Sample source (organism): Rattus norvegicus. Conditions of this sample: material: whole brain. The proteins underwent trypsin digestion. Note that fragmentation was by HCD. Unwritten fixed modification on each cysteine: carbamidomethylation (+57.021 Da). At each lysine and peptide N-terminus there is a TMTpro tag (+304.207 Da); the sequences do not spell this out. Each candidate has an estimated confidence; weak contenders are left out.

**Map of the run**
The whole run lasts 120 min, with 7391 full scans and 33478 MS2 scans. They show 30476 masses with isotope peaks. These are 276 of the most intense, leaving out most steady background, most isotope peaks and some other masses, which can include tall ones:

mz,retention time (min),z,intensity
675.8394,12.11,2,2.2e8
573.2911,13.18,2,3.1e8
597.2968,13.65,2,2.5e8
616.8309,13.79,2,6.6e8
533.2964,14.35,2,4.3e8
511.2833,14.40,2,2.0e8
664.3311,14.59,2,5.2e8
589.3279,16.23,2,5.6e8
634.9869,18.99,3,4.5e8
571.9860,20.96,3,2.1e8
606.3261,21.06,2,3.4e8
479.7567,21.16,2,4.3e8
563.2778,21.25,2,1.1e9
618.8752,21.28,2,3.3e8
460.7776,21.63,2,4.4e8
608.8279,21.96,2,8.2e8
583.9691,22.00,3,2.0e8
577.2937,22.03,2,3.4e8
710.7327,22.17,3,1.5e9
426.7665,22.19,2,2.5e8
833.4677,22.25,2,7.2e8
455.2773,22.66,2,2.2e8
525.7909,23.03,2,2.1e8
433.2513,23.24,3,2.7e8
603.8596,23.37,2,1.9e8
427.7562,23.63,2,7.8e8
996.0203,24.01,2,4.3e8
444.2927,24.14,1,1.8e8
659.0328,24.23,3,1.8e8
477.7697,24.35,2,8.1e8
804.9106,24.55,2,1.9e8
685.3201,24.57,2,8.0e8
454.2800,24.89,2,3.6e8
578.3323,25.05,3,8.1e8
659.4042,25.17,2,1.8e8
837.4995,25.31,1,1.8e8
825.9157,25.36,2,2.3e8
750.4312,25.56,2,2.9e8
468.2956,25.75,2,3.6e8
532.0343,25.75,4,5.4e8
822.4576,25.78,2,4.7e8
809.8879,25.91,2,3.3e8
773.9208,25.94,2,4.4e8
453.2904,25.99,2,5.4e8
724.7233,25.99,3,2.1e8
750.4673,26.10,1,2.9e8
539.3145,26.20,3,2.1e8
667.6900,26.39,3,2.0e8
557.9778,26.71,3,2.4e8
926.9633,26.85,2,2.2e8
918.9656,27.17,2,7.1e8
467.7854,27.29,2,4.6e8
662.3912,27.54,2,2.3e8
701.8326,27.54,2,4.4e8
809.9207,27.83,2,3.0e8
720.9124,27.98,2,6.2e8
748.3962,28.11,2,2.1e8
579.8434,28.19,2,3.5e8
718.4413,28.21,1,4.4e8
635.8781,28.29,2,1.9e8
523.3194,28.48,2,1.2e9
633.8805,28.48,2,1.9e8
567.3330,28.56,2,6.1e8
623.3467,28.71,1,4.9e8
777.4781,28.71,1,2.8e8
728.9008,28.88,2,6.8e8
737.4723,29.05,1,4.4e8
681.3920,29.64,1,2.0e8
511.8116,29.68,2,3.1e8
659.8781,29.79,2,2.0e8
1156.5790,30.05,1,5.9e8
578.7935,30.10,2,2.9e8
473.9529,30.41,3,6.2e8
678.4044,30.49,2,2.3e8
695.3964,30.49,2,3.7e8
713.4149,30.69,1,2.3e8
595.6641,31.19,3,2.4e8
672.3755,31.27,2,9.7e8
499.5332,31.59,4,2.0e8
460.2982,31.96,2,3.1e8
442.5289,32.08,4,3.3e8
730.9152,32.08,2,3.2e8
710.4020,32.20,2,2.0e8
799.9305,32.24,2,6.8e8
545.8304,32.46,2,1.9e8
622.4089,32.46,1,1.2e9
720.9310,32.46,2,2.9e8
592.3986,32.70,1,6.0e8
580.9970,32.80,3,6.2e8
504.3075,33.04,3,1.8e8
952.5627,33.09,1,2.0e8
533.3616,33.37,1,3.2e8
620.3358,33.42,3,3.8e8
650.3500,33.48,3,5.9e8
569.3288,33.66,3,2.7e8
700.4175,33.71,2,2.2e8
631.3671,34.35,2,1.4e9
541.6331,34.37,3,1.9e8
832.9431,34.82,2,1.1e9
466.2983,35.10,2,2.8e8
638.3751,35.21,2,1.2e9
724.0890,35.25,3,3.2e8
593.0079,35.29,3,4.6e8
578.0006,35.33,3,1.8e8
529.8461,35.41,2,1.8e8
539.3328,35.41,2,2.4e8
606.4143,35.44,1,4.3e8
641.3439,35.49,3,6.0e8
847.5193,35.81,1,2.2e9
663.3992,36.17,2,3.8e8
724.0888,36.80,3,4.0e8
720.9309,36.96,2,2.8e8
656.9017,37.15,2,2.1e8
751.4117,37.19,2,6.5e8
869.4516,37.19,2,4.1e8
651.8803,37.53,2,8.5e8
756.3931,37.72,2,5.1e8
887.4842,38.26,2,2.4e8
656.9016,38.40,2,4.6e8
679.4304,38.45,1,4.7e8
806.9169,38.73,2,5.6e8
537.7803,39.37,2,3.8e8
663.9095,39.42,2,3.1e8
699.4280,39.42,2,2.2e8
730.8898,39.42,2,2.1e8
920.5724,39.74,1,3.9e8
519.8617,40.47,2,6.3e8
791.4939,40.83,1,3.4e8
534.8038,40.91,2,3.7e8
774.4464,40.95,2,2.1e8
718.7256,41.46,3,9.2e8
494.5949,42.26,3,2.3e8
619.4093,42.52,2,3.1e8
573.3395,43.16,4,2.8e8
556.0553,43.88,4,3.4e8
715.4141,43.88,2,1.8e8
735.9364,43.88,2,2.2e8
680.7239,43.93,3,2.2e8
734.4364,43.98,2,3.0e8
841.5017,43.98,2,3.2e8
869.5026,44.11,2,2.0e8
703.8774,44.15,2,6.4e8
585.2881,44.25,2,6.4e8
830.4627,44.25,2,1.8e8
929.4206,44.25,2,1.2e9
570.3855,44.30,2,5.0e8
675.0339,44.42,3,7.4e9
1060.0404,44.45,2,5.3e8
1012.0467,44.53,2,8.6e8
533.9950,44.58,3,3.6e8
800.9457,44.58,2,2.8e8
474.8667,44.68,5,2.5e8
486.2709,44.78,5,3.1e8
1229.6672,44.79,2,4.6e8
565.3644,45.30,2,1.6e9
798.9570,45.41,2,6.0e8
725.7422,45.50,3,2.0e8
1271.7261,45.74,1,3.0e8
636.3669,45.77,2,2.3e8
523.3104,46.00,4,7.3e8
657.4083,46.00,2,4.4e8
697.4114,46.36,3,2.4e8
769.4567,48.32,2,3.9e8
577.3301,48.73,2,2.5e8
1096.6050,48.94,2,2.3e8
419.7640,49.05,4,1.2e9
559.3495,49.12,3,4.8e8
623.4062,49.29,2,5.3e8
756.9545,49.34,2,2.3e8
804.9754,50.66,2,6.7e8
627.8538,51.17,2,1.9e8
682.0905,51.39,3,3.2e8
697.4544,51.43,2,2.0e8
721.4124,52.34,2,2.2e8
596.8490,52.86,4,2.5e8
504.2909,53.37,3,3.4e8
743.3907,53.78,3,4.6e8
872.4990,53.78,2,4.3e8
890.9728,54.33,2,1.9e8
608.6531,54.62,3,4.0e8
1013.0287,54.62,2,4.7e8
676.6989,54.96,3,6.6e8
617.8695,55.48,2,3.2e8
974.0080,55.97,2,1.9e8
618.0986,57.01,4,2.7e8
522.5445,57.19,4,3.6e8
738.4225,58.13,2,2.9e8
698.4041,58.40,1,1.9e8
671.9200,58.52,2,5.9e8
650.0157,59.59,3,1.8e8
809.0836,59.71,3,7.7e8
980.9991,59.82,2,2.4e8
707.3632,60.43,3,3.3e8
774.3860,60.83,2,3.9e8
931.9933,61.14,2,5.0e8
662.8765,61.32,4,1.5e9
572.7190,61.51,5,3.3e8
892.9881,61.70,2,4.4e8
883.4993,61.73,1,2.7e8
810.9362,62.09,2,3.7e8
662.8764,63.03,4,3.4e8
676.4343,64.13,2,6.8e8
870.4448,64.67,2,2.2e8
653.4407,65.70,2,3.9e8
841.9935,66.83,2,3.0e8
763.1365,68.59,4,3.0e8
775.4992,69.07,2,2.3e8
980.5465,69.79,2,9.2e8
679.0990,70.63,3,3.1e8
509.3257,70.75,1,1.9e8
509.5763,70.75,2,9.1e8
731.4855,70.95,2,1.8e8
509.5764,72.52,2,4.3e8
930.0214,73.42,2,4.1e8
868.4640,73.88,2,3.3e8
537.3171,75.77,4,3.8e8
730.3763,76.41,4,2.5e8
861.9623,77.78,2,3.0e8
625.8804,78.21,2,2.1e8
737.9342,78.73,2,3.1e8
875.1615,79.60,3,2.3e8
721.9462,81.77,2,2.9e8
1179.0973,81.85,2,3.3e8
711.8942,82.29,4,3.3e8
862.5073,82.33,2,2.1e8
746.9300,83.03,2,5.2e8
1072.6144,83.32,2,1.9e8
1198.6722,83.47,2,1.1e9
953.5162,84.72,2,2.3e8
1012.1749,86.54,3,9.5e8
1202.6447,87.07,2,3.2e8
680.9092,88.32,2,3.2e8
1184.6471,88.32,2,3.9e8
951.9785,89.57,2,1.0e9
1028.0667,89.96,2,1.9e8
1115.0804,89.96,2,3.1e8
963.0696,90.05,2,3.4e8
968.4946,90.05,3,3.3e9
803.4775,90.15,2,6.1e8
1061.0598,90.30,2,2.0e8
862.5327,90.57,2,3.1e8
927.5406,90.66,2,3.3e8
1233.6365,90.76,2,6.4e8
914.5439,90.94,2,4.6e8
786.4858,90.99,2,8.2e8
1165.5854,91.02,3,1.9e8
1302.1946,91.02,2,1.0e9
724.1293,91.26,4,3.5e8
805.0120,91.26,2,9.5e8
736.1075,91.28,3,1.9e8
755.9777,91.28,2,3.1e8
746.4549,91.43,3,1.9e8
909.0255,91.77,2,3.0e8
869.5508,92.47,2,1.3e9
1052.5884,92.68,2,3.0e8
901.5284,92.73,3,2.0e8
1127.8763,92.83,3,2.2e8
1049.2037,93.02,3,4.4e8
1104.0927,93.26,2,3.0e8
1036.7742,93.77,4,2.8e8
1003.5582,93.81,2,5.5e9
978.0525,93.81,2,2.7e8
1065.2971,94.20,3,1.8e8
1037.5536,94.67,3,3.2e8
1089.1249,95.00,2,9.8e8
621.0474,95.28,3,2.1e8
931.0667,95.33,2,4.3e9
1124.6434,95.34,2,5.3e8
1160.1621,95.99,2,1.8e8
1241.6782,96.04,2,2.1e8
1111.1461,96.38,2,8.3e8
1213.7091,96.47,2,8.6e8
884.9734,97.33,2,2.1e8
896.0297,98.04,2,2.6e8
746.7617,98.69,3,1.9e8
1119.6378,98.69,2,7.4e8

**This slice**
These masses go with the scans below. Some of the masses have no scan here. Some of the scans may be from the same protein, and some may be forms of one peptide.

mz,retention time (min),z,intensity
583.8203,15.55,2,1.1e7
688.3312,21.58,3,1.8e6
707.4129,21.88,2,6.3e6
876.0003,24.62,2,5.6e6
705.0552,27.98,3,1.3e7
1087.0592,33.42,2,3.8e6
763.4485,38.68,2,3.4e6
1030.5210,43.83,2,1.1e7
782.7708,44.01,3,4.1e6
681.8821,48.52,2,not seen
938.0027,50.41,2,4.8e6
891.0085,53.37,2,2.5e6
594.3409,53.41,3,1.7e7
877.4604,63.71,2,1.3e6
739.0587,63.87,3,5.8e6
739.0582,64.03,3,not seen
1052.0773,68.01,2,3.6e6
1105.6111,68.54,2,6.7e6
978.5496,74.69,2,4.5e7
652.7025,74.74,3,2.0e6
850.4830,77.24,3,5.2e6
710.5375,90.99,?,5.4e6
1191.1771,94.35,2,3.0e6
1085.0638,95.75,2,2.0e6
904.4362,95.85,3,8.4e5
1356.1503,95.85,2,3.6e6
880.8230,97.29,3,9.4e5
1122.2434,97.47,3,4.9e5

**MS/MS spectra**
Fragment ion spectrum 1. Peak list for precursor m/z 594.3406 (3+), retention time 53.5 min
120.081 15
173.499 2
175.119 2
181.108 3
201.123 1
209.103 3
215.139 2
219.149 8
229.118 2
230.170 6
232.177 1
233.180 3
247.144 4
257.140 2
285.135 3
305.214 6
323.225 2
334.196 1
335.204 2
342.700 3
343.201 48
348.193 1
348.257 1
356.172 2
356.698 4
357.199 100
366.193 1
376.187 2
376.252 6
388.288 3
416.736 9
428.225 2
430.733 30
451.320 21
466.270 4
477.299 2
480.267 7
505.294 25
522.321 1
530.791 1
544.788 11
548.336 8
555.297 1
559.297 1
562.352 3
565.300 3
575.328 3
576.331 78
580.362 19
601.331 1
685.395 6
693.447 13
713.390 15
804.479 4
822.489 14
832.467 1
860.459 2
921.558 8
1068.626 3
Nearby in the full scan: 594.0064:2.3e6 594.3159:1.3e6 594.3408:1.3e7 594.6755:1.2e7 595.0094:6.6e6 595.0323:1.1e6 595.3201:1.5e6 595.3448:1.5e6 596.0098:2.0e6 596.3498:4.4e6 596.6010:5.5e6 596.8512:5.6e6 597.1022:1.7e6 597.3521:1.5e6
Peak annotations: 451.320 y1, 580.362 y2, 693.447 y3, 822.489 y4, 921.558 y5, 1068.626 y6, 376.252 b1, 505.294 b2, 576.331 b3, 713.390 b4, 357.199 b4²⁺, 860.459 b5, 430.733 b5²⁺, 480.267 b6²⁺, 544.788 b7²⁺, 601.331 b8²⁺, 562.352 y2-H2O, 804.479 y4-H2O, 348.193 b4-H2O²⁺, 348.257 a1, 477.299 a2, 548.336 a3, 685.395 a4, 832.467 a5, 181.108 int. AH-CO, 201.123 int. VE-CO, 209.103 int. AH, 219.149 int. FV-CO, 229.118 int. VE, 247.144 int. FV, 257.140 int. HF-CO, 285.135 int. HF, 356.172 int. AHF, 376.187 int. FVE, 120.081 imm. F, 305.214 tag ion
Plausible peptides:
1. AEAHFVELEK: confident, 99%
Source protein: Secretogranin-1 (Chgb, O35314)

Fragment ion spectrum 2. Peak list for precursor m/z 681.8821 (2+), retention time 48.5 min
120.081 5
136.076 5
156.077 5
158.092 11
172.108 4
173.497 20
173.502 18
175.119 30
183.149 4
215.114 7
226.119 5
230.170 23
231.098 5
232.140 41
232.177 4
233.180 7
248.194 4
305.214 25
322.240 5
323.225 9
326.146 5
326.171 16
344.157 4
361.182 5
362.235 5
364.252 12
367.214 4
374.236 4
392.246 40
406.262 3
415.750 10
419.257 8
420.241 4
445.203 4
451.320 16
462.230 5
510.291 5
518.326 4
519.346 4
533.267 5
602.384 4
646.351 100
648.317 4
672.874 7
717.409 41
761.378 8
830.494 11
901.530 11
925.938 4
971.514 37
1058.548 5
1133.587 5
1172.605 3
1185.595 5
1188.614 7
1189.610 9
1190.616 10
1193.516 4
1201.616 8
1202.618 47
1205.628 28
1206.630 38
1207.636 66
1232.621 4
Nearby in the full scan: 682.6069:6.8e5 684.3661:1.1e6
Peak annotations: 175.119 y1, 232.140 y2, 361.182 y3, 462.230 y4, 533.267 y5, 646.351 y6, 761.378 y7, 971.514 y9, 392.246 b1, 602.384 b3, 717.409 b4, 830.494 b5, 901.530 b6, 158.092 y1-NH3, 215.114 y2-NH3, 344.157 y3-NH3, 445.203 y4-NH3, 364.252 a1, 672.874 precursor-H2O²⁺, 231.098 int. TE, 326.171 int. PLD, 510.291 int. PLDLA, 305.214 tag ion
Plausible peptides:
1. SPLDLATEGR: confident, 99%
Source protein: E3 ubiquitin-protein ligase MIB2 (Mib2, Q68LP1)

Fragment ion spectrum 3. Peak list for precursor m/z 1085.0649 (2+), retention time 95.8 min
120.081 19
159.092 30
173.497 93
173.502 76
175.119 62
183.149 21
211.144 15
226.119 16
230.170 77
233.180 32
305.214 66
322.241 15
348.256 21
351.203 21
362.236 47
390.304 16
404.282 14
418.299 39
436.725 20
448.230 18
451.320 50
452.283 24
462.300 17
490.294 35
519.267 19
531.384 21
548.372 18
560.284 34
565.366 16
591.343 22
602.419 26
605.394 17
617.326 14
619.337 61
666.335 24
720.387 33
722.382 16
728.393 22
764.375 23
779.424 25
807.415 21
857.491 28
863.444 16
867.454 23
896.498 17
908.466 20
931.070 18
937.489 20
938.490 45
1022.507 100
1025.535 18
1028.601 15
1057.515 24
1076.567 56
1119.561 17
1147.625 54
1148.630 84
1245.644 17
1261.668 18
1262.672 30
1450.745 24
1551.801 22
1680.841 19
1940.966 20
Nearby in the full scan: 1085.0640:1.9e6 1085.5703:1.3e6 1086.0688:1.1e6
Peak annotations: 175.119 y1, 448.230 y3, 519.267 y4, 666.335 y5, 779.424 y6, 937.489 y8, 1147.625 y10, 1261.668 y11, 362.236 b1, 490.294 b2, 619.337 b3, 720.387 b4, 807.415 b5, 908.466 b6, 1022.507 b7, 1119.561 b8, 462.300 a2, 591.343 a3, 120.081 imm. F, 159.092 imm. W, 305.214 tag ion
Plausible peptides:
1. GQETSTNPIASIFAWSR: confident, 99%
Source protein: Isocitrate dehydrogenase [NADP] cytoplasmic (Idh1, P41562)

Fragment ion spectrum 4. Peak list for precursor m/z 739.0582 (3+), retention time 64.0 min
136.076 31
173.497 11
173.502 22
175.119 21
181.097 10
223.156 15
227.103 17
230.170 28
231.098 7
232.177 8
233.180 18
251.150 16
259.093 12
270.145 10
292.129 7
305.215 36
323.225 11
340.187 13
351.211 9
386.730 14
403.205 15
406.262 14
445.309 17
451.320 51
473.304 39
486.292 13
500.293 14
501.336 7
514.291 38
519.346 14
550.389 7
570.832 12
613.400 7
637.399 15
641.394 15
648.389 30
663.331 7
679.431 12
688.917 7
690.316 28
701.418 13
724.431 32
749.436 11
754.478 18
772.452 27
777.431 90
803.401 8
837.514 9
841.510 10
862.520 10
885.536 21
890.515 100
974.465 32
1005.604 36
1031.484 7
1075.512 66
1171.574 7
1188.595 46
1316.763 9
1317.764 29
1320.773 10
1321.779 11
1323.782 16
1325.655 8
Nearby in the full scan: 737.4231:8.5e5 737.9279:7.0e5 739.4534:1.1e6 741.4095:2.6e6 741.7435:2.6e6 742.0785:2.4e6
Peak annotations: 175.119 y1, 403.205 y3, 690.316 y6, 803.401 y7, 974.465 y9, 1075.512 y10, 1188.595 y11, 1325.655 y12, 663.331 y12²⁺, 406.262 b1, 519.346 b2, 648.389 b3, 777.431 b4, 890.515 b5, 514.291 b6²⁺, 570.832 b7²⁺, 1171.574 y11-NH3, 501.336 b2-H2O, 749.436 a4, 862.520 a5, 223.156 int. LH-CO, 231.098 int. EE-CO, 251.150 int. LH, 259.093 int. EE, 305.215 tag ion
Plausible peptides:
1. TLEELHLTGNLSAENNR: confident, 99%
Source protein: Volume-regulated anion channel subunit LRRC8A (Lrrc8a, Q4V8I7)

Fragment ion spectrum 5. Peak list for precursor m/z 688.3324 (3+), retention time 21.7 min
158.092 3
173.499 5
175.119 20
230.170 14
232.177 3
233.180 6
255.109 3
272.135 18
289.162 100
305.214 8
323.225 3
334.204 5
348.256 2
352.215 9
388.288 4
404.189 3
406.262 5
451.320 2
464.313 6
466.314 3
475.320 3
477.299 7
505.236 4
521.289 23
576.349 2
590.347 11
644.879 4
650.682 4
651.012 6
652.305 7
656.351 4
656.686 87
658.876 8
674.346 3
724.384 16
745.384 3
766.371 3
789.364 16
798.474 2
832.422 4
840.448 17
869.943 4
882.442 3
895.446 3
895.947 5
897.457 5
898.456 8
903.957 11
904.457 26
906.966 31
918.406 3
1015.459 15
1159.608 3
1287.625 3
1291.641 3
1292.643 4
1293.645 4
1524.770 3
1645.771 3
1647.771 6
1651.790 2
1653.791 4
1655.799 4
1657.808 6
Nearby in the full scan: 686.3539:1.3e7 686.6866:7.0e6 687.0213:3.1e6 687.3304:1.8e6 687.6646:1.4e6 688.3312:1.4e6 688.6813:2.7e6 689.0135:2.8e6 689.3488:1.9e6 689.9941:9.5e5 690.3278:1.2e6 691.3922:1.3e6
Peak annotations: 175.119 y1, 674.346 y6, 745.384 y7, 882.442 y8, 766.371 b4, 158.092 y1-NH3, 305.214 tag ion
Plausible peptides:
1. SMQDATQDHAAVEAER: probable, 90%
Source protein: Cingulin (Cgn, A0ABK0LBY8)

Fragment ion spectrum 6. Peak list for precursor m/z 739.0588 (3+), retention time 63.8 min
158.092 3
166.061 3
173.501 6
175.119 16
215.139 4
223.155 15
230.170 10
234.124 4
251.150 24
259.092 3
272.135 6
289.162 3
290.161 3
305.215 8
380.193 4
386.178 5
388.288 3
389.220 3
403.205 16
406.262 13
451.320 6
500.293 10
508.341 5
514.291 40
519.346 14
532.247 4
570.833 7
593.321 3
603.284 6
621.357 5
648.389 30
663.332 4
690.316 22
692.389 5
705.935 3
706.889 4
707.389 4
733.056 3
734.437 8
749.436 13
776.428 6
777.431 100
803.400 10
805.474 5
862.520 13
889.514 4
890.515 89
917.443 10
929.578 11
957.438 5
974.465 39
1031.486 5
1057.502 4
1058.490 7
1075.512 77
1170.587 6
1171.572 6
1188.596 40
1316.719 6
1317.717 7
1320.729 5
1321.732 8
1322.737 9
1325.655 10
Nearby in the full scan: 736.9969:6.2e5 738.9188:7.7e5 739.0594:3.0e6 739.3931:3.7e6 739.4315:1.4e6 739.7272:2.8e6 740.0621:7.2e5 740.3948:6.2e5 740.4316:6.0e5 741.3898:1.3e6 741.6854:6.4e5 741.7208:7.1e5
The same precursor as scan 4 and at about the same time. Shared peaks include scan 4's y3, y6, y7, y9, y10, y11, y12 and y12²⁺.
Peak annotations: 175.119 y1, 289.162 y2, 403.205 y3, 532.247 y4, 603.284 y5, 690.316 y6, 803.400 y7, 917.443 y8, 974.465 y9, 1075.512 y10, 1188.596 y11, 1325.655 y12, 663.332 y12²⁺, 406.262 b1, 519.346 b2, 648.389 b3, 777.431 b4, 890.515 b5, 514.291 b6²⁺, 570.833 b7²⁺, 621.357 b8²⁺, 706.889 b10²⁺, 158.092 y1-NH3, 272.135 y2-NH3, 386.178 y3-NH3, 957.438 y9-NH3, 1057.502 y10-H2O, 1058.490 y10-NH3, 1170.587 y11-H2O, 1171.572 y11-NH3, 749.436 a4, 862.520 a5, 733.056 precursor-H2O³⁺, 215.139 int. LT, 223.155 int. LH-CO, 251.150 int. LH, 259.092 int. EE, 380.193 int. ELH, 305.215 tag ion, 707.389 b10²⁺ iso1
Plausible peptides:
1. TLEELHLTGNLSAENNR: confident, 99%
Source protein: Volume-regulated anion channel subunit LRRC8A (Lrrc8a, Q4V8I7)

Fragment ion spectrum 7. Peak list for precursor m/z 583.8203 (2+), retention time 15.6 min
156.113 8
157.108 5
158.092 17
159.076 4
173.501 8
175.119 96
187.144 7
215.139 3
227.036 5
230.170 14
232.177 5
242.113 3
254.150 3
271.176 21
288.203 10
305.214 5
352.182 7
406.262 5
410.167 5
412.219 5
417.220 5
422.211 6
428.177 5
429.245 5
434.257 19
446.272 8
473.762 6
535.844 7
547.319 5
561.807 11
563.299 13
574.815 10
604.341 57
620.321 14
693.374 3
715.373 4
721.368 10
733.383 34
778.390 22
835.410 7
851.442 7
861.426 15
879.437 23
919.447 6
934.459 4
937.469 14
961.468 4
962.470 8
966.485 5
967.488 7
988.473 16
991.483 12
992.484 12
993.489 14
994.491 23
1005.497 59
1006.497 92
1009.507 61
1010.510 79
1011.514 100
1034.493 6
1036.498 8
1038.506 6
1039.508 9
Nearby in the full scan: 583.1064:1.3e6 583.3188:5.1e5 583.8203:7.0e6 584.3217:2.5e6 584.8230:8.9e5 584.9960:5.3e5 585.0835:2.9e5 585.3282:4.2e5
Peak annotations: 175.119 y1, 288.203 y2, 446.272 y4, 547.319 y5, 604.341 y6, 733.383 y7, 434.257 b1, 563.299 b2, 620.321 b3, 721.368 b4, 778.390 b5, 879.437 b6, 157.108 y1-H2O, 158.092 y1-NH3, 271.176 y2-NH3, 429.245 y4-NH3, 715.373 y7-H2O, 861.426 b6-H2O, 406.262 a1, 693.374 a4, 851.442 a6, 574.815 precursor-H2O²⁺, 305.214 tag ion
Plausible peptides:
1. EEGTGTLR: confident, 99%
Source protein: Talin 2 (Tln2, D3ZA84)

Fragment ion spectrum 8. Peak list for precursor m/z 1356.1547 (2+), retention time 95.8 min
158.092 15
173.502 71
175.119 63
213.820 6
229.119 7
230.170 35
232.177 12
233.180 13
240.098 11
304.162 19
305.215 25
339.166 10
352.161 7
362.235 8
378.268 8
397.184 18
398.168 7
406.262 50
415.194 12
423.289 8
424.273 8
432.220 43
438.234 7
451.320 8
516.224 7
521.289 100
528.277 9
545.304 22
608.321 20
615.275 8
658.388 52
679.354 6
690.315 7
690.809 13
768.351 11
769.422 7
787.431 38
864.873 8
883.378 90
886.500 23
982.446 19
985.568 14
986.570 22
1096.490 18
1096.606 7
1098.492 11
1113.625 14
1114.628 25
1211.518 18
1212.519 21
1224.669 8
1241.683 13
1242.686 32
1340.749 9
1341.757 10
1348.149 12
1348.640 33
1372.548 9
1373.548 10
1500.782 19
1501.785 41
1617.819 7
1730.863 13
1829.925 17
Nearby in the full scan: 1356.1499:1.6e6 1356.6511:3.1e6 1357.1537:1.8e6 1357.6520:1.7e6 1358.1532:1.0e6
Peak annotations: 175.119 y1, 304.162 y2, 432.220 y3, 545.304 y4, 658.388 y5, 787.431 y6, 886.500 y7, 985.568 y8, 1113.625 y9, 1241.683 y10, 1340.749 y11, 1500.782 y12, 406.262 b1, 521.289 b2, 608.321 b3, 768.351 b4, 883.378 b5, 982.446 b6, 1096.490 b7, 1211.518 b8, 158.092 y1-NH3, 415.194 y3-NH3, 528.277 y4-NH3, 769.422 y6-H2O, 1096.606 y9-NH3, 1224.669 y10-NH3, 378.268 a1, 229.119 int. VE, 516.224 int. CVQQ, 305.215 tag ion, 1212.519 b8 iso1, 1341.757 y11 iso1
Plausible peptides:
1. TDSCDVNDCVQQVVELLQER: confident, 99%
Source protein: Bifunctional 3'-phosphoadenosine 5'-phosphosulfate synthase 1 (Papss1, A0A0G2K0L0)

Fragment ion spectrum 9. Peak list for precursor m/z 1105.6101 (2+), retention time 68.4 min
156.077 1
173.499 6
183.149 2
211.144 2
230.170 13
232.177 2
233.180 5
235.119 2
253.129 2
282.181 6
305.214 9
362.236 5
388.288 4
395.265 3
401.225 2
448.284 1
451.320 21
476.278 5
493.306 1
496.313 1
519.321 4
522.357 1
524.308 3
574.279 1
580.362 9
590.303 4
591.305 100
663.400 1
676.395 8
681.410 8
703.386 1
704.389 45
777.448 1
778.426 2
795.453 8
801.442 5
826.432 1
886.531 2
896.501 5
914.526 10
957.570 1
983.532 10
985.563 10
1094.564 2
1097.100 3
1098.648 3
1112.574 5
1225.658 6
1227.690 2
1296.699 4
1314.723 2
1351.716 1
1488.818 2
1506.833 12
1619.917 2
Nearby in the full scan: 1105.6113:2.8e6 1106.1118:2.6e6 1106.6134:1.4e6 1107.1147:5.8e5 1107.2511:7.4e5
Peak annotations: 451.320 y1, 580.362 y2, 681.410 y3, 795.453 y4, 896.501 y5, 983.532 y6, 1112.574 y7, 1225.658 y8, 1296.699 y9, 1506.833 y11, 1619.917 y12, 362.236 b1, 476.278 b2, 591.305 b3, 704.389 b4, 801.442 b5, 914.526 b6, 985.563 b7, 1098.648 b8, 1227.690 b9, 1314.723 b10, 663.400 y3-H2O, 777.448 y4-H2O, 778.426 y4-NH3, 1094.564 y7-H2O, 1488.818 y11-H2O, 574.279 b3-NH3, 448.284 a2, 676.395 a4, 886.531 a6, 957.570 a7, 1097.100 precursor-NH3²⁺, 183.149 int. IP-CO, 211.144 int. IP, 282.181 int. PLA, 395.265 int. IPLA, 524.308 int. PLALE, 305.214 tag ion
Plausible peptides:
1. GNDIPLALESTNTEK: confident, 99%
Source protein: E3 ubiquitin-protein ligase HUWE1 (Huwe1, P51593)

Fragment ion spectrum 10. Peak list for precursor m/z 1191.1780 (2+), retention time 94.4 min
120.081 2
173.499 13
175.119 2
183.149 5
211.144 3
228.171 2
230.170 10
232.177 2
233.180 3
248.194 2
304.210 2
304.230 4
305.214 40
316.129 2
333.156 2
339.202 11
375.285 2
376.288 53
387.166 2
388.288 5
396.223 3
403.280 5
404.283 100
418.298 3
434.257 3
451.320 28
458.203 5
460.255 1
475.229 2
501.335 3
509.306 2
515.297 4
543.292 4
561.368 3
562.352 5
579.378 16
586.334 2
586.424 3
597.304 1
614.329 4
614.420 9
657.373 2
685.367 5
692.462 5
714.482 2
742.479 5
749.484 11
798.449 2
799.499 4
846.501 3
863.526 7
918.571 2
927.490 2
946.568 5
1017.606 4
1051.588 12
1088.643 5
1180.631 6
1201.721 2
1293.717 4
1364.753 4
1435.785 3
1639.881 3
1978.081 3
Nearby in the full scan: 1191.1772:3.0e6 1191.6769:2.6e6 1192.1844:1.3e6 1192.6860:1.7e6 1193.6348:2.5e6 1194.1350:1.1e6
Peak annotations: 451.320 y1, 579.378 y2, 692.462 y3, 749.484 y4, 863.526 y5, 1051.588 y7, 1180.631 y8, 1293.717 y9, 1364.753 y10, 1435.785 y11, 1639.881 y13, 1978.081 y16, 404.283 b1, 501.335 b2, 614.420 b3, 742.479 b4, 799.499 b5, 946.568 b6, 1017.606 b7, 1088.643 b8, 1201.721 b9, 561.368 y2-H2O, 562.352 y2-NH3, 846.501 y5-NH3, 376.288 a1, 586.424 a3, 714.482 a4, 918.571 a6, 183.149 int. PL-CO, 211.144 int. PL, 333.156 int. QGF, 339.202 int. PLQ, 396.223 int. PLQG, 543.292 int. PLQGF, 614.329 int. PLQGFA, 120.081 imm. F, 305.214 tag ion
Plausible peptides:
1. VPLQGFAALEGMNGIQK: confident, 99%
Source protein: E3 ubiquitin-protein ligase HUWE1 (Huwe1, P51593)

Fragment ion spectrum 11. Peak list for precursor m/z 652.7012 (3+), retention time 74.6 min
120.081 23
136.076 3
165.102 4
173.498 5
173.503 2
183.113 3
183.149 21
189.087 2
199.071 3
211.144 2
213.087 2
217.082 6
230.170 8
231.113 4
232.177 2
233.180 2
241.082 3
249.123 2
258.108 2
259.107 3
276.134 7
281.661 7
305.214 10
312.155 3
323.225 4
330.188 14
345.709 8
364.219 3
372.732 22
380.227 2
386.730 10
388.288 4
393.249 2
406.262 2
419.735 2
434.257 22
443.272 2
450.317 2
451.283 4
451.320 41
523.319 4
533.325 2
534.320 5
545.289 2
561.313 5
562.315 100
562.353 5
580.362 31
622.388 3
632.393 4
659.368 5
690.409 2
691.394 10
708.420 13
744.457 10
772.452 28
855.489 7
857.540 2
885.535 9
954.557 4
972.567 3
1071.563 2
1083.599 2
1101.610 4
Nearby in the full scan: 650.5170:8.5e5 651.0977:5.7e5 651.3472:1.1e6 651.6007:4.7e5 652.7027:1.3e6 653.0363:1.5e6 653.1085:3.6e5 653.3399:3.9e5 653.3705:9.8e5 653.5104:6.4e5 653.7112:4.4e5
Peak annotations: 451.320 y1, 580.362 y2, 708.420 y3, 855.489 y4, 1071.563 y6, 434.257 b1, 562.315 b2, 659.368 b3, 772.452 b4, 885.535 b5, 972.567 b6, 1101.610 b7, 562.353 y2-H2O, 690.409 y3-H2O, 691.394 y3-NH3, 345.709 y3-H2O²⁺, 419.735 y4-NH3²⁺, 545.289 b2-NH3, 954.557 b6-H2O, 1083.599 b7-H2O, 406.262 a1, 534.320 a2, 744.457 a4, 857.540 a5, 183.149 int. PI-CO, 189.087 int. SE-CO, 199.071 int. SE-H2O, 211.144 int. PI, 217.082 int. SE, 258.108 int. QE, 276.134 int. FQ, 120.081 imm. F, 305.214 tag ion
Plausible peptides:
1. EQPILSEFQEK: confident, 99%
Source protein: Serine protease inhibitor A3L (Serpina3l, P05544) (or a close relative)

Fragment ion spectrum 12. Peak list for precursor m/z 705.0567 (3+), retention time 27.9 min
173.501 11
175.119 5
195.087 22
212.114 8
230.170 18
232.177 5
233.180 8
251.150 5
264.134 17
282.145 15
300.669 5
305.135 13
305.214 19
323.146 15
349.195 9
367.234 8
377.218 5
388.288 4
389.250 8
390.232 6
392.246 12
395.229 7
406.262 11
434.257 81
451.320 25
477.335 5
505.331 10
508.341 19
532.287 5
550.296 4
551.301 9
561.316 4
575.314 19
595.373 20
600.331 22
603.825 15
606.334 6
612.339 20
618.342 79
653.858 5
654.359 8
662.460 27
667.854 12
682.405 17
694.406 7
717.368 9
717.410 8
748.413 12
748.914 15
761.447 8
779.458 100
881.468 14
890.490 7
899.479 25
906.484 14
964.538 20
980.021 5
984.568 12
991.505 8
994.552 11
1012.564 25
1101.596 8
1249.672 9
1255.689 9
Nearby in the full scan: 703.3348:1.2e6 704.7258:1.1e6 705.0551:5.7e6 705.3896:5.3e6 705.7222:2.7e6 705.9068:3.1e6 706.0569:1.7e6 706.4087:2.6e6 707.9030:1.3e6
Peak annotations: 451.320 y1, 508.341 y2, 595.373 y3, 682.405 y4, 779.458 y5, 390.232 y5²⁺, 964.538 y7, 1101.596 y8, 551.301 y8²⁺, 748.413 y12²⁺, 434.257 b1, 618.342 b3, 899.479 b6, 1012.564 b7, 575.314 b8²⁺, 603.825 b9²⁺, 667.854 b10²⁺, 761.447 y5-H2O, 890.490 y6-NH3, 600.331 b3-H2O, 881.468 b6-H2O, 994.552 b7-H2O, 406.262 a1, 984.568 a7, 195.087 int. HG, 251.150 int. IH, 264.134 int. PSP-H2O, 282.145 int. PSP, 323.146 int. HGQ, 395.229 int. PPSI, 532.287 int. PPSIH, 305.214 tag ion, 748.914 y12²⁺ iso1
Plausible peptides:
1. EPSPPSIHGQPSSGK: confident, 99%
Source protein: Neural cell adhesion molecule 2 (Ncam2, Q6RKB3)

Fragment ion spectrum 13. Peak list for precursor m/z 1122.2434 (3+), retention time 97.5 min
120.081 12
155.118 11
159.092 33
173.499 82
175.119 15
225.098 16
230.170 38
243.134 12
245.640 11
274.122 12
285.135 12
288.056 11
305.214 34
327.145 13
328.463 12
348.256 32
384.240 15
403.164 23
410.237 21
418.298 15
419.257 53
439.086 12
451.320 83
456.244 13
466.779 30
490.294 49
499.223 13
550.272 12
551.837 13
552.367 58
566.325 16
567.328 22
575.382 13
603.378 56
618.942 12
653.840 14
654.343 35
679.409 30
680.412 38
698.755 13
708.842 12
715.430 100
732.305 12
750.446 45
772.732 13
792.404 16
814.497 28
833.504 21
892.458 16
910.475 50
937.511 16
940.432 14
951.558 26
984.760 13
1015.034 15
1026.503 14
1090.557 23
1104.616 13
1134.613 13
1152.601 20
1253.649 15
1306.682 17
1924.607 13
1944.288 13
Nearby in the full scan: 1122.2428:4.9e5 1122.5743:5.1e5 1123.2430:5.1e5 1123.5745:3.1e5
Peak annotations: 451.320 y1, 552.367 y2, 715.430 y3, 814.497 y4, 951.558 y5, 792.404 y11²⁺, 892.458 y13²⁺, 419.257 b1, 490.294 b2, 603.378 b3, 750.446 b4, 910.475 b5, 1152.601 b7, 1253.649 b8, 1306.682 b9-H2O, 575.382 a3, 225.098 int. SH, 243.134 int. LE, 274.122 int. CL, 403.164 int. CLE, 120.081 imm. F, 159.092 imm. W, 305.214 tag ion
Plausible peptides:
1. NALFCLETAWASISNSQESHVYTK: confident, 99%
Source protein: Alpha-1-macroglobulin (A1m, Q63041)

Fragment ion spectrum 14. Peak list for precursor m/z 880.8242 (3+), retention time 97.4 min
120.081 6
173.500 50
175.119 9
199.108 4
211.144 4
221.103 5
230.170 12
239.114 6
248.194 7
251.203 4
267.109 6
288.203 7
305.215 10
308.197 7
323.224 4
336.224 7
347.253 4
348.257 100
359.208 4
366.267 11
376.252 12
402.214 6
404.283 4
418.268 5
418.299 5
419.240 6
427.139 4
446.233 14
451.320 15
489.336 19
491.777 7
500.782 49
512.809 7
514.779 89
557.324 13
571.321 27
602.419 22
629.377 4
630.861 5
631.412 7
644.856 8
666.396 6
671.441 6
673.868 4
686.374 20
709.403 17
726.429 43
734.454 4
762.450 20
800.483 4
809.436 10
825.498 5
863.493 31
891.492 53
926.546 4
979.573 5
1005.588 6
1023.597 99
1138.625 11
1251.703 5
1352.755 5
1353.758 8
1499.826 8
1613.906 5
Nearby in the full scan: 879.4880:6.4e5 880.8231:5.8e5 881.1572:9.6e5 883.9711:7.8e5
Peak annotations: 175.119 y1, 419.240 y3, 629.377 y5, 726.429 y6, 825.498 y7, 926.546 y8, 1023.597 y9, 1138.625 y10, 1251.703 y11, 1352.755 y12, 1499.826 y13, 376.252 b1, 489.336 b2, 602.419 b3, 762.450 b4, 891.492 b5, 514.779 b6²⁺, 571.321 b7²⁺, 644.856 b8²⁺, 809.436 b11²⁺, 402.214 y3-NH3, 709.403 y6-NH3, 1005.588 y9-H2O, 686.374 b9-H2O²⁺, 348.257 a1, 734.454 a4, 863.493 a5, 199.108 int. PT, 211.144 int. PL, 239.114 int. EH-CO, 267.109 int. EH, 308.197 int. PPL, 427.139 int. CEH, 120.081 imm. F, 305.215 tag ion, 1353.758 y12 iso1
Plausible peptides:
1. ALLCEHLFTLDPTVPPLPFR: confident, 99%
Source protein: Fatty-acid amide hydrolase 1 (Faah, P97612)

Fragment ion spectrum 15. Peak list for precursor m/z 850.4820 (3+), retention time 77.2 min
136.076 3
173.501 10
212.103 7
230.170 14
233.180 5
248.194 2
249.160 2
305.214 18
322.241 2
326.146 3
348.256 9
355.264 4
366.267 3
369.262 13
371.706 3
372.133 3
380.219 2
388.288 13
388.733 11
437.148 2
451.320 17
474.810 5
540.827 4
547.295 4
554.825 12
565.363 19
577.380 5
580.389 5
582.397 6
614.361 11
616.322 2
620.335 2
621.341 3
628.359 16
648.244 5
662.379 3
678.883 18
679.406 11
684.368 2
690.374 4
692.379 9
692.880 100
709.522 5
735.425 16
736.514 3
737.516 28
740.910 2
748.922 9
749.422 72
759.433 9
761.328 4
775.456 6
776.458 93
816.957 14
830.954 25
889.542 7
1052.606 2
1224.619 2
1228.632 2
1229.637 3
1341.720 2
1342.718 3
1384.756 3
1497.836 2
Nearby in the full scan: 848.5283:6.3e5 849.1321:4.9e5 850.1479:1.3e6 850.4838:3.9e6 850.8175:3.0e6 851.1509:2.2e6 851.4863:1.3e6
Peak annotations: 451.320 y1, 565.363 y2, 679.406 y3, 776.458 y4, 388.733 y4²⁺, 889.542 y5, 1052.606 y6, 737.516 b1, 369.262 b1²⁺, 474.810 b3²⁺, 554.825 b4²⁺, 628.359 b5²⁺, 1384.756 b6, 692.880 b6²⁺, 1497.836 b7, 749.422 b7²⁺, 830.954 b8²⁺, 662.379 y3-NH3, 759.433 y4-NH3, 380.219 y4-NH3²⁺, 684.368 b6-NH3²⁺, 740.910 b7-NH3²⁺, 709.522 a1, 212.103 int. PN, 326.146 int. PNN, 372.133 int. PNC, 437.148 int. CFE, 648.244 int. PNCFE, 761.328 int. PNCFEL, 136.076 imm. Y, 305.214 tag ion
Plausible peptides:
1. KPNCFELYIPNNK: confident, 99%
Source protein: Cytohesin-2 (Cyth2, P63035)

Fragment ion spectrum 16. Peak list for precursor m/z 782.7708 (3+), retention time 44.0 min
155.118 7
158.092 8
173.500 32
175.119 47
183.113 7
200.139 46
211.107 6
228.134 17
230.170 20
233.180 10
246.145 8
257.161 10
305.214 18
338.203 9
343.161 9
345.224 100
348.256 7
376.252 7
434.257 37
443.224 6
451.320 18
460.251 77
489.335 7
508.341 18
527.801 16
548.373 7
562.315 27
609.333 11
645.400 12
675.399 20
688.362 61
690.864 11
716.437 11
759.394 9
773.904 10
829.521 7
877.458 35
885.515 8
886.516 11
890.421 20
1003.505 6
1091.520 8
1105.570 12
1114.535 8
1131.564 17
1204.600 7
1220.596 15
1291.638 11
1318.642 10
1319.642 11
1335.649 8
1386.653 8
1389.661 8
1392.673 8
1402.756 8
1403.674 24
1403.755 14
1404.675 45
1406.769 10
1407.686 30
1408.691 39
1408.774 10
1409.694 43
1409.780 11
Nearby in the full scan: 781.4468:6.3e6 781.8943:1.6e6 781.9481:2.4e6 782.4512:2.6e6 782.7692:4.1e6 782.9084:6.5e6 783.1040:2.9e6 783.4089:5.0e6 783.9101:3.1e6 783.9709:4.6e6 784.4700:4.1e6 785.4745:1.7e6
Peak annotations: 451.320 y1, 508.341 y2, 645.400 y3, 716.437 y4, 829.521 y5, 376.252 b1, 489.335 b2, 527.801 b7²⁺, 609.333 b8²⁺, 690.864 b9²⁺, 759.394 b10²⁺, 348.256 a1, 305.214 tag ion
Plausible peptides:
1. ALLNNSHYYHLAHGK: probable, 90%
Source protein: Dihydrolipoyl dehydrogenase, mitochondrial (Dld, Q6P6R2)

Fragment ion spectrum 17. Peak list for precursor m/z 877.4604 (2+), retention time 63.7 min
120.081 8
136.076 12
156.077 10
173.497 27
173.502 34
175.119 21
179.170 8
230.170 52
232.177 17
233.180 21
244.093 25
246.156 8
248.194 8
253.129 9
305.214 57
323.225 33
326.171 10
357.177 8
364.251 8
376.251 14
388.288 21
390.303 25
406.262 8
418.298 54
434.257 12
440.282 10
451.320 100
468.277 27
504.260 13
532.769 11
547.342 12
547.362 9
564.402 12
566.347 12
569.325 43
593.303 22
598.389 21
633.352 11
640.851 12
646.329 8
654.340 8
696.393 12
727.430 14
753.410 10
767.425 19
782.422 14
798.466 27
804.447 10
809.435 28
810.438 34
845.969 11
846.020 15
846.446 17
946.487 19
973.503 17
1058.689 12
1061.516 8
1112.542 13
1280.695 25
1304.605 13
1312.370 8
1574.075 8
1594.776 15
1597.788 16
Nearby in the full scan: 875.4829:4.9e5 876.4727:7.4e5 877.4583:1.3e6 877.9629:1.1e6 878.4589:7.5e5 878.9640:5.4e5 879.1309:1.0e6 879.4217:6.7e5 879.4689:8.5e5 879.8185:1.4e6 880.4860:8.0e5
Peak annotations: 451.320 y1, 566.347 y2, 782.422 y4, 418.298 b1, 547.342 b2, 809.435 b4, 390.303 a1, 120.081 imm. F, 136.076 imm. Y, 305.214 tag ion
Plausible peptides:
1. LEFDYSEDK: confident, 98%
Source protein: Transforming, acidic coiled-coil containing protein 2 (Tacc2, A0A0G2K598)

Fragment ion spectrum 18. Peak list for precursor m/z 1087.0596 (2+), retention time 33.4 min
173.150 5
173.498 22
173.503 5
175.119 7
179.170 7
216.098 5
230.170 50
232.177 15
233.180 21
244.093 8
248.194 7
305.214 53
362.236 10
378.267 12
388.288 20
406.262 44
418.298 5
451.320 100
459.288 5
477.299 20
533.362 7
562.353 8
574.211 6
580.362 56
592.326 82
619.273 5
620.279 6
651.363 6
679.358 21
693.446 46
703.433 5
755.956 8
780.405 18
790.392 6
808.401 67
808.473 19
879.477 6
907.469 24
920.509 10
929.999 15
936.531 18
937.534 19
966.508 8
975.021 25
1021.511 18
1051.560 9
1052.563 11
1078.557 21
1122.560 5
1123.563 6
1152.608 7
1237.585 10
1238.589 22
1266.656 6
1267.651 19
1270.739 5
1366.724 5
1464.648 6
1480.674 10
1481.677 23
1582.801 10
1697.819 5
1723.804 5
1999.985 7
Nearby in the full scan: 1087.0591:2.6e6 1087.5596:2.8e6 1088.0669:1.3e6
Peak annotations: 451.320 y1, 580.362 y2, 693.446 y3, 808.473 y4, 936.531 y5, 1051.560 y6, 1152.608 y7, 1266.656 y8, 406.262 b1, 477.299 b2, 592.326 b3, 679.358 b4, 808.401 b5, 907.469 b6, 1021.511 b7, 1122.560 b8, 1237.585 b9, 1480.674 b11, 562.353 y2-H2O, 459.288 b2-H2O, 790.392 b5-H2O, 378.267 a1, 651.363 a4, 780.405 a5, 879.477 a6, 216.098 int. NT, 244.093 int. DQ, 305.214 tag ion, 937.534 y5 iso1, 1052.563 y6 iso1, 1123.563 b8 iso1
Plausible peptides:
1. TADSEVNTDQDIEK: confident, 99%
Source protein: Ring finger protein 214 (Rnf214, D4A3V4)

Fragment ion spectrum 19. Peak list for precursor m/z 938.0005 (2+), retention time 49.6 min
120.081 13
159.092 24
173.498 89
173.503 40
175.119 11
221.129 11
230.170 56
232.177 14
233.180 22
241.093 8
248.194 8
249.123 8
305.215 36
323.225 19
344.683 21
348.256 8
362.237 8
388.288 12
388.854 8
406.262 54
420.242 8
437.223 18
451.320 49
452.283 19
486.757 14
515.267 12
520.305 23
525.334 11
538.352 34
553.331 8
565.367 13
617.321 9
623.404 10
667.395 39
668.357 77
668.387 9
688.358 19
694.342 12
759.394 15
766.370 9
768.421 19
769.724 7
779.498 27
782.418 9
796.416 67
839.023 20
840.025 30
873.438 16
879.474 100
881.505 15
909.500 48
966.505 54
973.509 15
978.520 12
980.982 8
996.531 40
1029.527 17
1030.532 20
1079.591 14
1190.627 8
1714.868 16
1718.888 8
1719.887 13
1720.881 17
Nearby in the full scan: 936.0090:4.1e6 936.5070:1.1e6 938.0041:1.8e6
Peak annotations: 451.320 y1, 538.352 y2, 667.395 y3, 782.418 y4, 879.474 y5, 966.505 y6, 1079.591 y7, 406.262 b1, 553.331 b2, 668.357 b3, 796.416 b4, 909.500 b5, 996.531 b6, 1190.627 y8-NH3, 978.520 b6-H2O, 525.334 a2, 768.421 a4, 881.505 a5, 120.081 imm. F, 305.215 tag ion
Plausible peptides:
1. TFDQLSPDESK: confident, 99%
Source protein: Reticulocalbin-1 (Rcn1, D3ZUB0)

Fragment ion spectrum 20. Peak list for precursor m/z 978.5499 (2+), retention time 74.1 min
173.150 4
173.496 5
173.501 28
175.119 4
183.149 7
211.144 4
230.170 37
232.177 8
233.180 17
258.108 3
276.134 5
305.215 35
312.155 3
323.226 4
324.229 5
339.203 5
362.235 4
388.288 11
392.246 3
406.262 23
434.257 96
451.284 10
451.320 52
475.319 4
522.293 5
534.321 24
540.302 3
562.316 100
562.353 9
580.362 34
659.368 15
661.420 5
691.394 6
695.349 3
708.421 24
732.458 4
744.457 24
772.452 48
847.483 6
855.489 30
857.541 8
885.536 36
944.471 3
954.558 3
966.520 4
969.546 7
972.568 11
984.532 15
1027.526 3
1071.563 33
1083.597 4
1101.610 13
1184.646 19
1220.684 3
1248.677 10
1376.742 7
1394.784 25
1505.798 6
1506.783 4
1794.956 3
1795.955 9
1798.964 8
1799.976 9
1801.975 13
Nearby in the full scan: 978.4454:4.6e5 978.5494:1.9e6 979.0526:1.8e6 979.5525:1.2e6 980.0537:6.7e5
Same neutral mass as scan 11, at another charge and at about the same time. The peaks in common include that scan's b5, b6, b7, y1, y2, y3, y4 and y6.
Peak annotations: 451.320 y1, 580.362 y2, 708.421 y3, 855.489 y4, 984.532 y5, 1071.563 y6, 1184.646 y7, 1394.784 y9, 434.257 b1, 562.316 b2, 659.368 b3, 772.452 b4, 885.536 b5, 972.568 b6, 1101.610 b7, 1248.677 b8, 1376.742 b9, 562.353 y2-H2O, 691.394 y3-NH3, 966.520 y5-H2O, 954.558 b6-H2O, 1083.597 b7-H2O, 406.262 a1, 534.321 a2, 744.457 a4, 857.541 a5, 1220.684 a8, 969.546 precursor-H2O²⁺, 183.149 int. PI-CO, 211.144 int. PI, 258.108 int. QE, 276.134 int. FQ, 324.229 int. PIL, 339.203 int. QPI, 540.302 int. PILSE, 305.215 tag ion
Plausible peptides:
1. EQPILSEFQEK: confident, 99%
Source protein: Serine protease inhibitor A3L (Serpina3l, P05544) (or a close relative)

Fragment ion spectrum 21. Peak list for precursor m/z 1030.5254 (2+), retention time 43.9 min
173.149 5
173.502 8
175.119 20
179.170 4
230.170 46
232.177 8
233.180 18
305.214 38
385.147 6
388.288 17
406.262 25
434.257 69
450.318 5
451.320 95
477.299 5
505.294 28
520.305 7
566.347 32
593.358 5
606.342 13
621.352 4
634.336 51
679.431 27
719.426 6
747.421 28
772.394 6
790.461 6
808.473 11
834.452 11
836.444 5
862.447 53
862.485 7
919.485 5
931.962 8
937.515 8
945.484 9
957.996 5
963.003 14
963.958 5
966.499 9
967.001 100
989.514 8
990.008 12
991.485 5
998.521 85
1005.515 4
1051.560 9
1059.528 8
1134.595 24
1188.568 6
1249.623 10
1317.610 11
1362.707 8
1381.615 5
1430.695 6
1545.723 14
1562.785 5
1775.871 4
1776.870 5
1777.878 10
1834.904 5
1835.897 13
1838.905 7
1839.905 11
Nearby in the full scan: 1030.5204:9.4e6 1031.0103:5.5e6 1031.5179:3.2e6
Peak annotations: 451.320 y1, 566.347 y2, 679.431 y3, 808.473 y4, 937.515 y5, 1051.560 y6, 434.257 b1, 505.294 b2, 634.336 b3, 747.421 b4, 862.447 b5, 1381.615 b9, 790.461 y4-H2O, 1134.595 y7-CH4SO, 1249.623 y8-CH4SO, 1362.707 y9-CH4SO, 1562.785 y11-CH4SO, 945.484 b6-CH4SO, 1059.528 b7-CH4SO, 1188.568 b8-CH4SO, 1317.610 b9-CH4SO, 1430.695 b10-CH4SO, 1545.723 b11-CH4SO, 406.262 a1, 477.299 a2, 606.342 a3, 719.426 a4, 834.452 a5, 998.521 precursor-CH4SO²⁺, 305.214 tag ion
Plausible peptides:
1. EAELDM[Oxidation]NEELDK: confident, 99%
Source protein: Platelet-activating factor acetylhydrolase IB subunit alpha (Pafah1b1, P63004)

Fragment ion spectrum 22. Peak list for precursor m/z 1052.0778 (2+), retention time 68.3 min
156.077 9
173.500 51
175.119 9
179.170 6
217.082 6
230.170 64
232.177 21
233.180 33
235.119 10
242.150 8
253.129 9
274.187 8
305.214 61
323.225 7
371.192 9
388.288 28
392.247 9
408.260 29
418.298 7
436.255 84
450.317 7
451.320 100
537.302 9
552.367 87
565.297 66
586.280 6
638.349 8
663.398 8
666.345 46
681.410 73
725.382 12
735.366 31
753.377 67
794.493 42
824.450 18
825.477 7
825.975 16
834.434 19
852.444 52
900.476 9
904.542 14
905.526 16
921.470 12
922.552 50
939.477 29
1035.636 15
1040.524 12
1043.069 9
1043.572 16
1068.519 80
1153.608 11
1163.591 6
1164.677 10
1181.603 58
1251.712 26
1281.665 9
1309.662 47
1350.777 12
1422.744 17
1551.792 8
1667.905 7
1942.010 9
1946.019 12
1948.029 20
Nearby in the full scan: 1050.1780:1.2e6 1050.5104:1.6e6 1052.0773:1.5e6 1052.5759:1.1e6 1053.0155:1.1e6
Peak annotations: 451.320 y1, 552.367 y2, 681.410 y3, 794.493 y4, 922.552 y5, 1035.636 y6, 1164.677 y7, 1251.712 y8, 1350.777 y9, 1667.905 y12, 436.255 b1, 565.297 b2, 666.345 b3, 753.377 b4, 852.444 b5, 939.477 b6, 1068.519 b7, 1181.603 b8, 1309.662 b9, 1422.744 b10, 1551.792 b11, 663.398 y3-H2O, 904.542 y5-H2O, 905.526 y5-NH3, 735.366 b4-H2O, 834.434 b5-H2O, 921.470 b6-H2O, 1163.591 b8-H2O, 408.260 a1, 537.302 a2, 638.349 a3, 725.382 a4, 824.450 a5, 1040.524 a7, 1153.608 a8, 1281.665 a9, 1043.069 precursor-H2O²⁺, 1043.572 precursor-NH3²⁺, 217.082 int. SE, 242.150 int. IQ, 371.192 int. EIQ, 305.214 tag ion
Plausible peptides:
1. METSVSEIQIETK: confident, 99%
Source protein: A-kinase anchor protein 5 (Akap5, P24587)

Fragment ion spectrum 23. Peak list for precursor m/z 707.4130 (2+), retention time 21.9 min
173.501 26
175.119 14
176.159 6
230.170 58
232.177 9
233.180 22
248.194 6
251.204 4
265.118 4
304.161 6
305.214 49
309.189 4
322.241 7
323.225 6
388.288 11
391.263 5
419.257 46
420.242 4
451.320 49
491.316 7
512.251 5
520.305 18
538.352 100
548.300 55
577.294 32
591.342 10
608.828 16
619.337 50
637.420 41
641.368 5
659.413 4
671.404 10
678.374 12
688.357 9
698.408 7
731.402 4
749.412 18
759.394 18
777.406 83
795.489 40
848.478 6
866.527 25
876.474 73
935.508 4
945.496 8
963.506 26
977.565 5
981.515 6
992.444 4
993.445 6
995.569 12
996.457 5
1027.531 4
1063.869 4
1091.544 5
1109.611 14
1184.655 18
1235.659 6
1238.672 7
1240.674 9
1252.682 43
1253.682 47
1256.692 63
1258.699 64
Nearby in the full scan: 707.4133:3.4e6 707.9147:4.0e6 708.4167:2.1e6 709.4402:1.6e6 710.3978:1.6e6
Peak annotations: 451.320 y1, 538.352 y2, 637.420 y3, 795.489 y5, 866.527 y6, 995.569 y7, 419.257 b1, 548.300 b2, 619.337 b3, 777.406 b5, 876.474 b6, 963.506 b7, 977.565 y7-H2O, 688.357 b4-H2O, 759.394 b5-H2O, 945.496 b7-H2O, 391.263 a1, 520.305 a2, 591.342 a3, 749.412 a5, 848.478 a6, 935.508 a7, 698.408 precursor-H2O²⁺, 305.214 tag ion
Plausible peptides:
1. NEASAVSK: confident, 99%
Source protein: Transcriptional regulator ATRX (Atrx, A0A8I6GFB1)

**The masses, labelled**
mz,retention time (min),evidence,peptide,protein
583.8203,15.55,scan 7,EEGTGTLR,Tln2
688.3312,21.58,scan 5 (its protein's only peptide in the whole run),SMQDATQDHAAVEAER,Cgn (rests on one peptide)
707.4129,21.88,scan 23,NEASAVSK,Atrx
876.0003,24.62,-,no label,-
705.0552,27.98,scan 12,EPSPPSIHGQPSSGK,Ncam2
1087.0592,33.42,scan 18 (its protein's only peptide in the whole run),TADSEVNTDQDIEK,Rnf214 (rests on one peptide)
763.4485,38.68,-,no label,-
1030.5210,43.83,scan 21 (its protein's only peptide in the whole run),EAELDM[Oxidation]NEELDK,Pafah1b1 (rests on one peptide)
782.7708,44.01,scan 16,ALLNNSHYYHLAHGK,Dld
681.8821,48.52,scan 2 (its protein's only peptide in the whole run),SPLDLATEGR,Mib2 (rests on one peptide)
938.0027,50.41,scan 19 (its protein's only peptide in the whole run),TFDQLSPDESK,Rcn1 (rests on one peptide)
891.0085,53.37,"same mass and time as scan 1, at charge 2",AEAHFVELEK,Chgb
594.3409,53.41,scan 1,AEAHFVELEK,Chgb
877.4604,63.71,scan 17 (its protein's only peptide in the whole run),LEFDYSEDK,Tacc2 (rests on one peptide)
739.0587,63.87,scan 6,TLEELHLTGNLSAENNR,Lrrc8a
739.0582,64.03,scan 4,TLEELHLTGNLSAENNR,Lrrc8a
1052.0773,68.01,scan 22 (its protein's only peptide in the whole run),METSVSEIQIETK,Akap5 (rests on one peptide)
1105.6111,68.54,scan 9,GNDIPLALESTNTEK,Huwe1
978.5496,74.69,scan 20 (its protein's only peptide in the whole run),EQPILSEFQEK,Serpina3l (or a close relative) (rests on one peptide)
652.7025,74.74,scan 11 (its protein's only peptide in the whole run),EQPILSEFQEK,Serpina3l (or a close relative) (rests on one peptide)
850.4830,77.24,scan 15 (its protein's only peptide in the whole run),KPNCFELYIPNNK,Cyth2 (rests on one peptide)
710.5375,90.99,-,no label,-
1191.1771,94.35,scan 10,VPLQGFAALEGMNGIQK,Huwe1
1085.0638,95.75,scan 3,GQETSTNPIASIFAWSR,Idh1
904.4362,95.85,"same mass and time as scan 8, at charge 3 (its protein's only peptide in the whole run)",TDSCDVNDCVQQVVELLQER,Papss1 (rests on one peptide)
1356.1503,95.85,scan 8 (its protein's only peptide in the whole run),TDSCDVNDCVQQVVELLQER,Papss1 (rests on one peptide)
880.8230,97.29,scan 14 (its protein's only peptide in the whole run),ALLCEHLFTLDPTVPPLPFR,Faah (rests on one peptide)
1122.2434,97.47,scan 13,NALFCLETAWASISNSQESHVYTK,A1m

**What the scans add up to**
- Scans 9 and 10: 2 peptides of E3 ubiquitin-protein ligase HUWE1 (Huwe1, P51593). These scans cover residues 1795-1809 and 4386-4402 of its 4454 residues.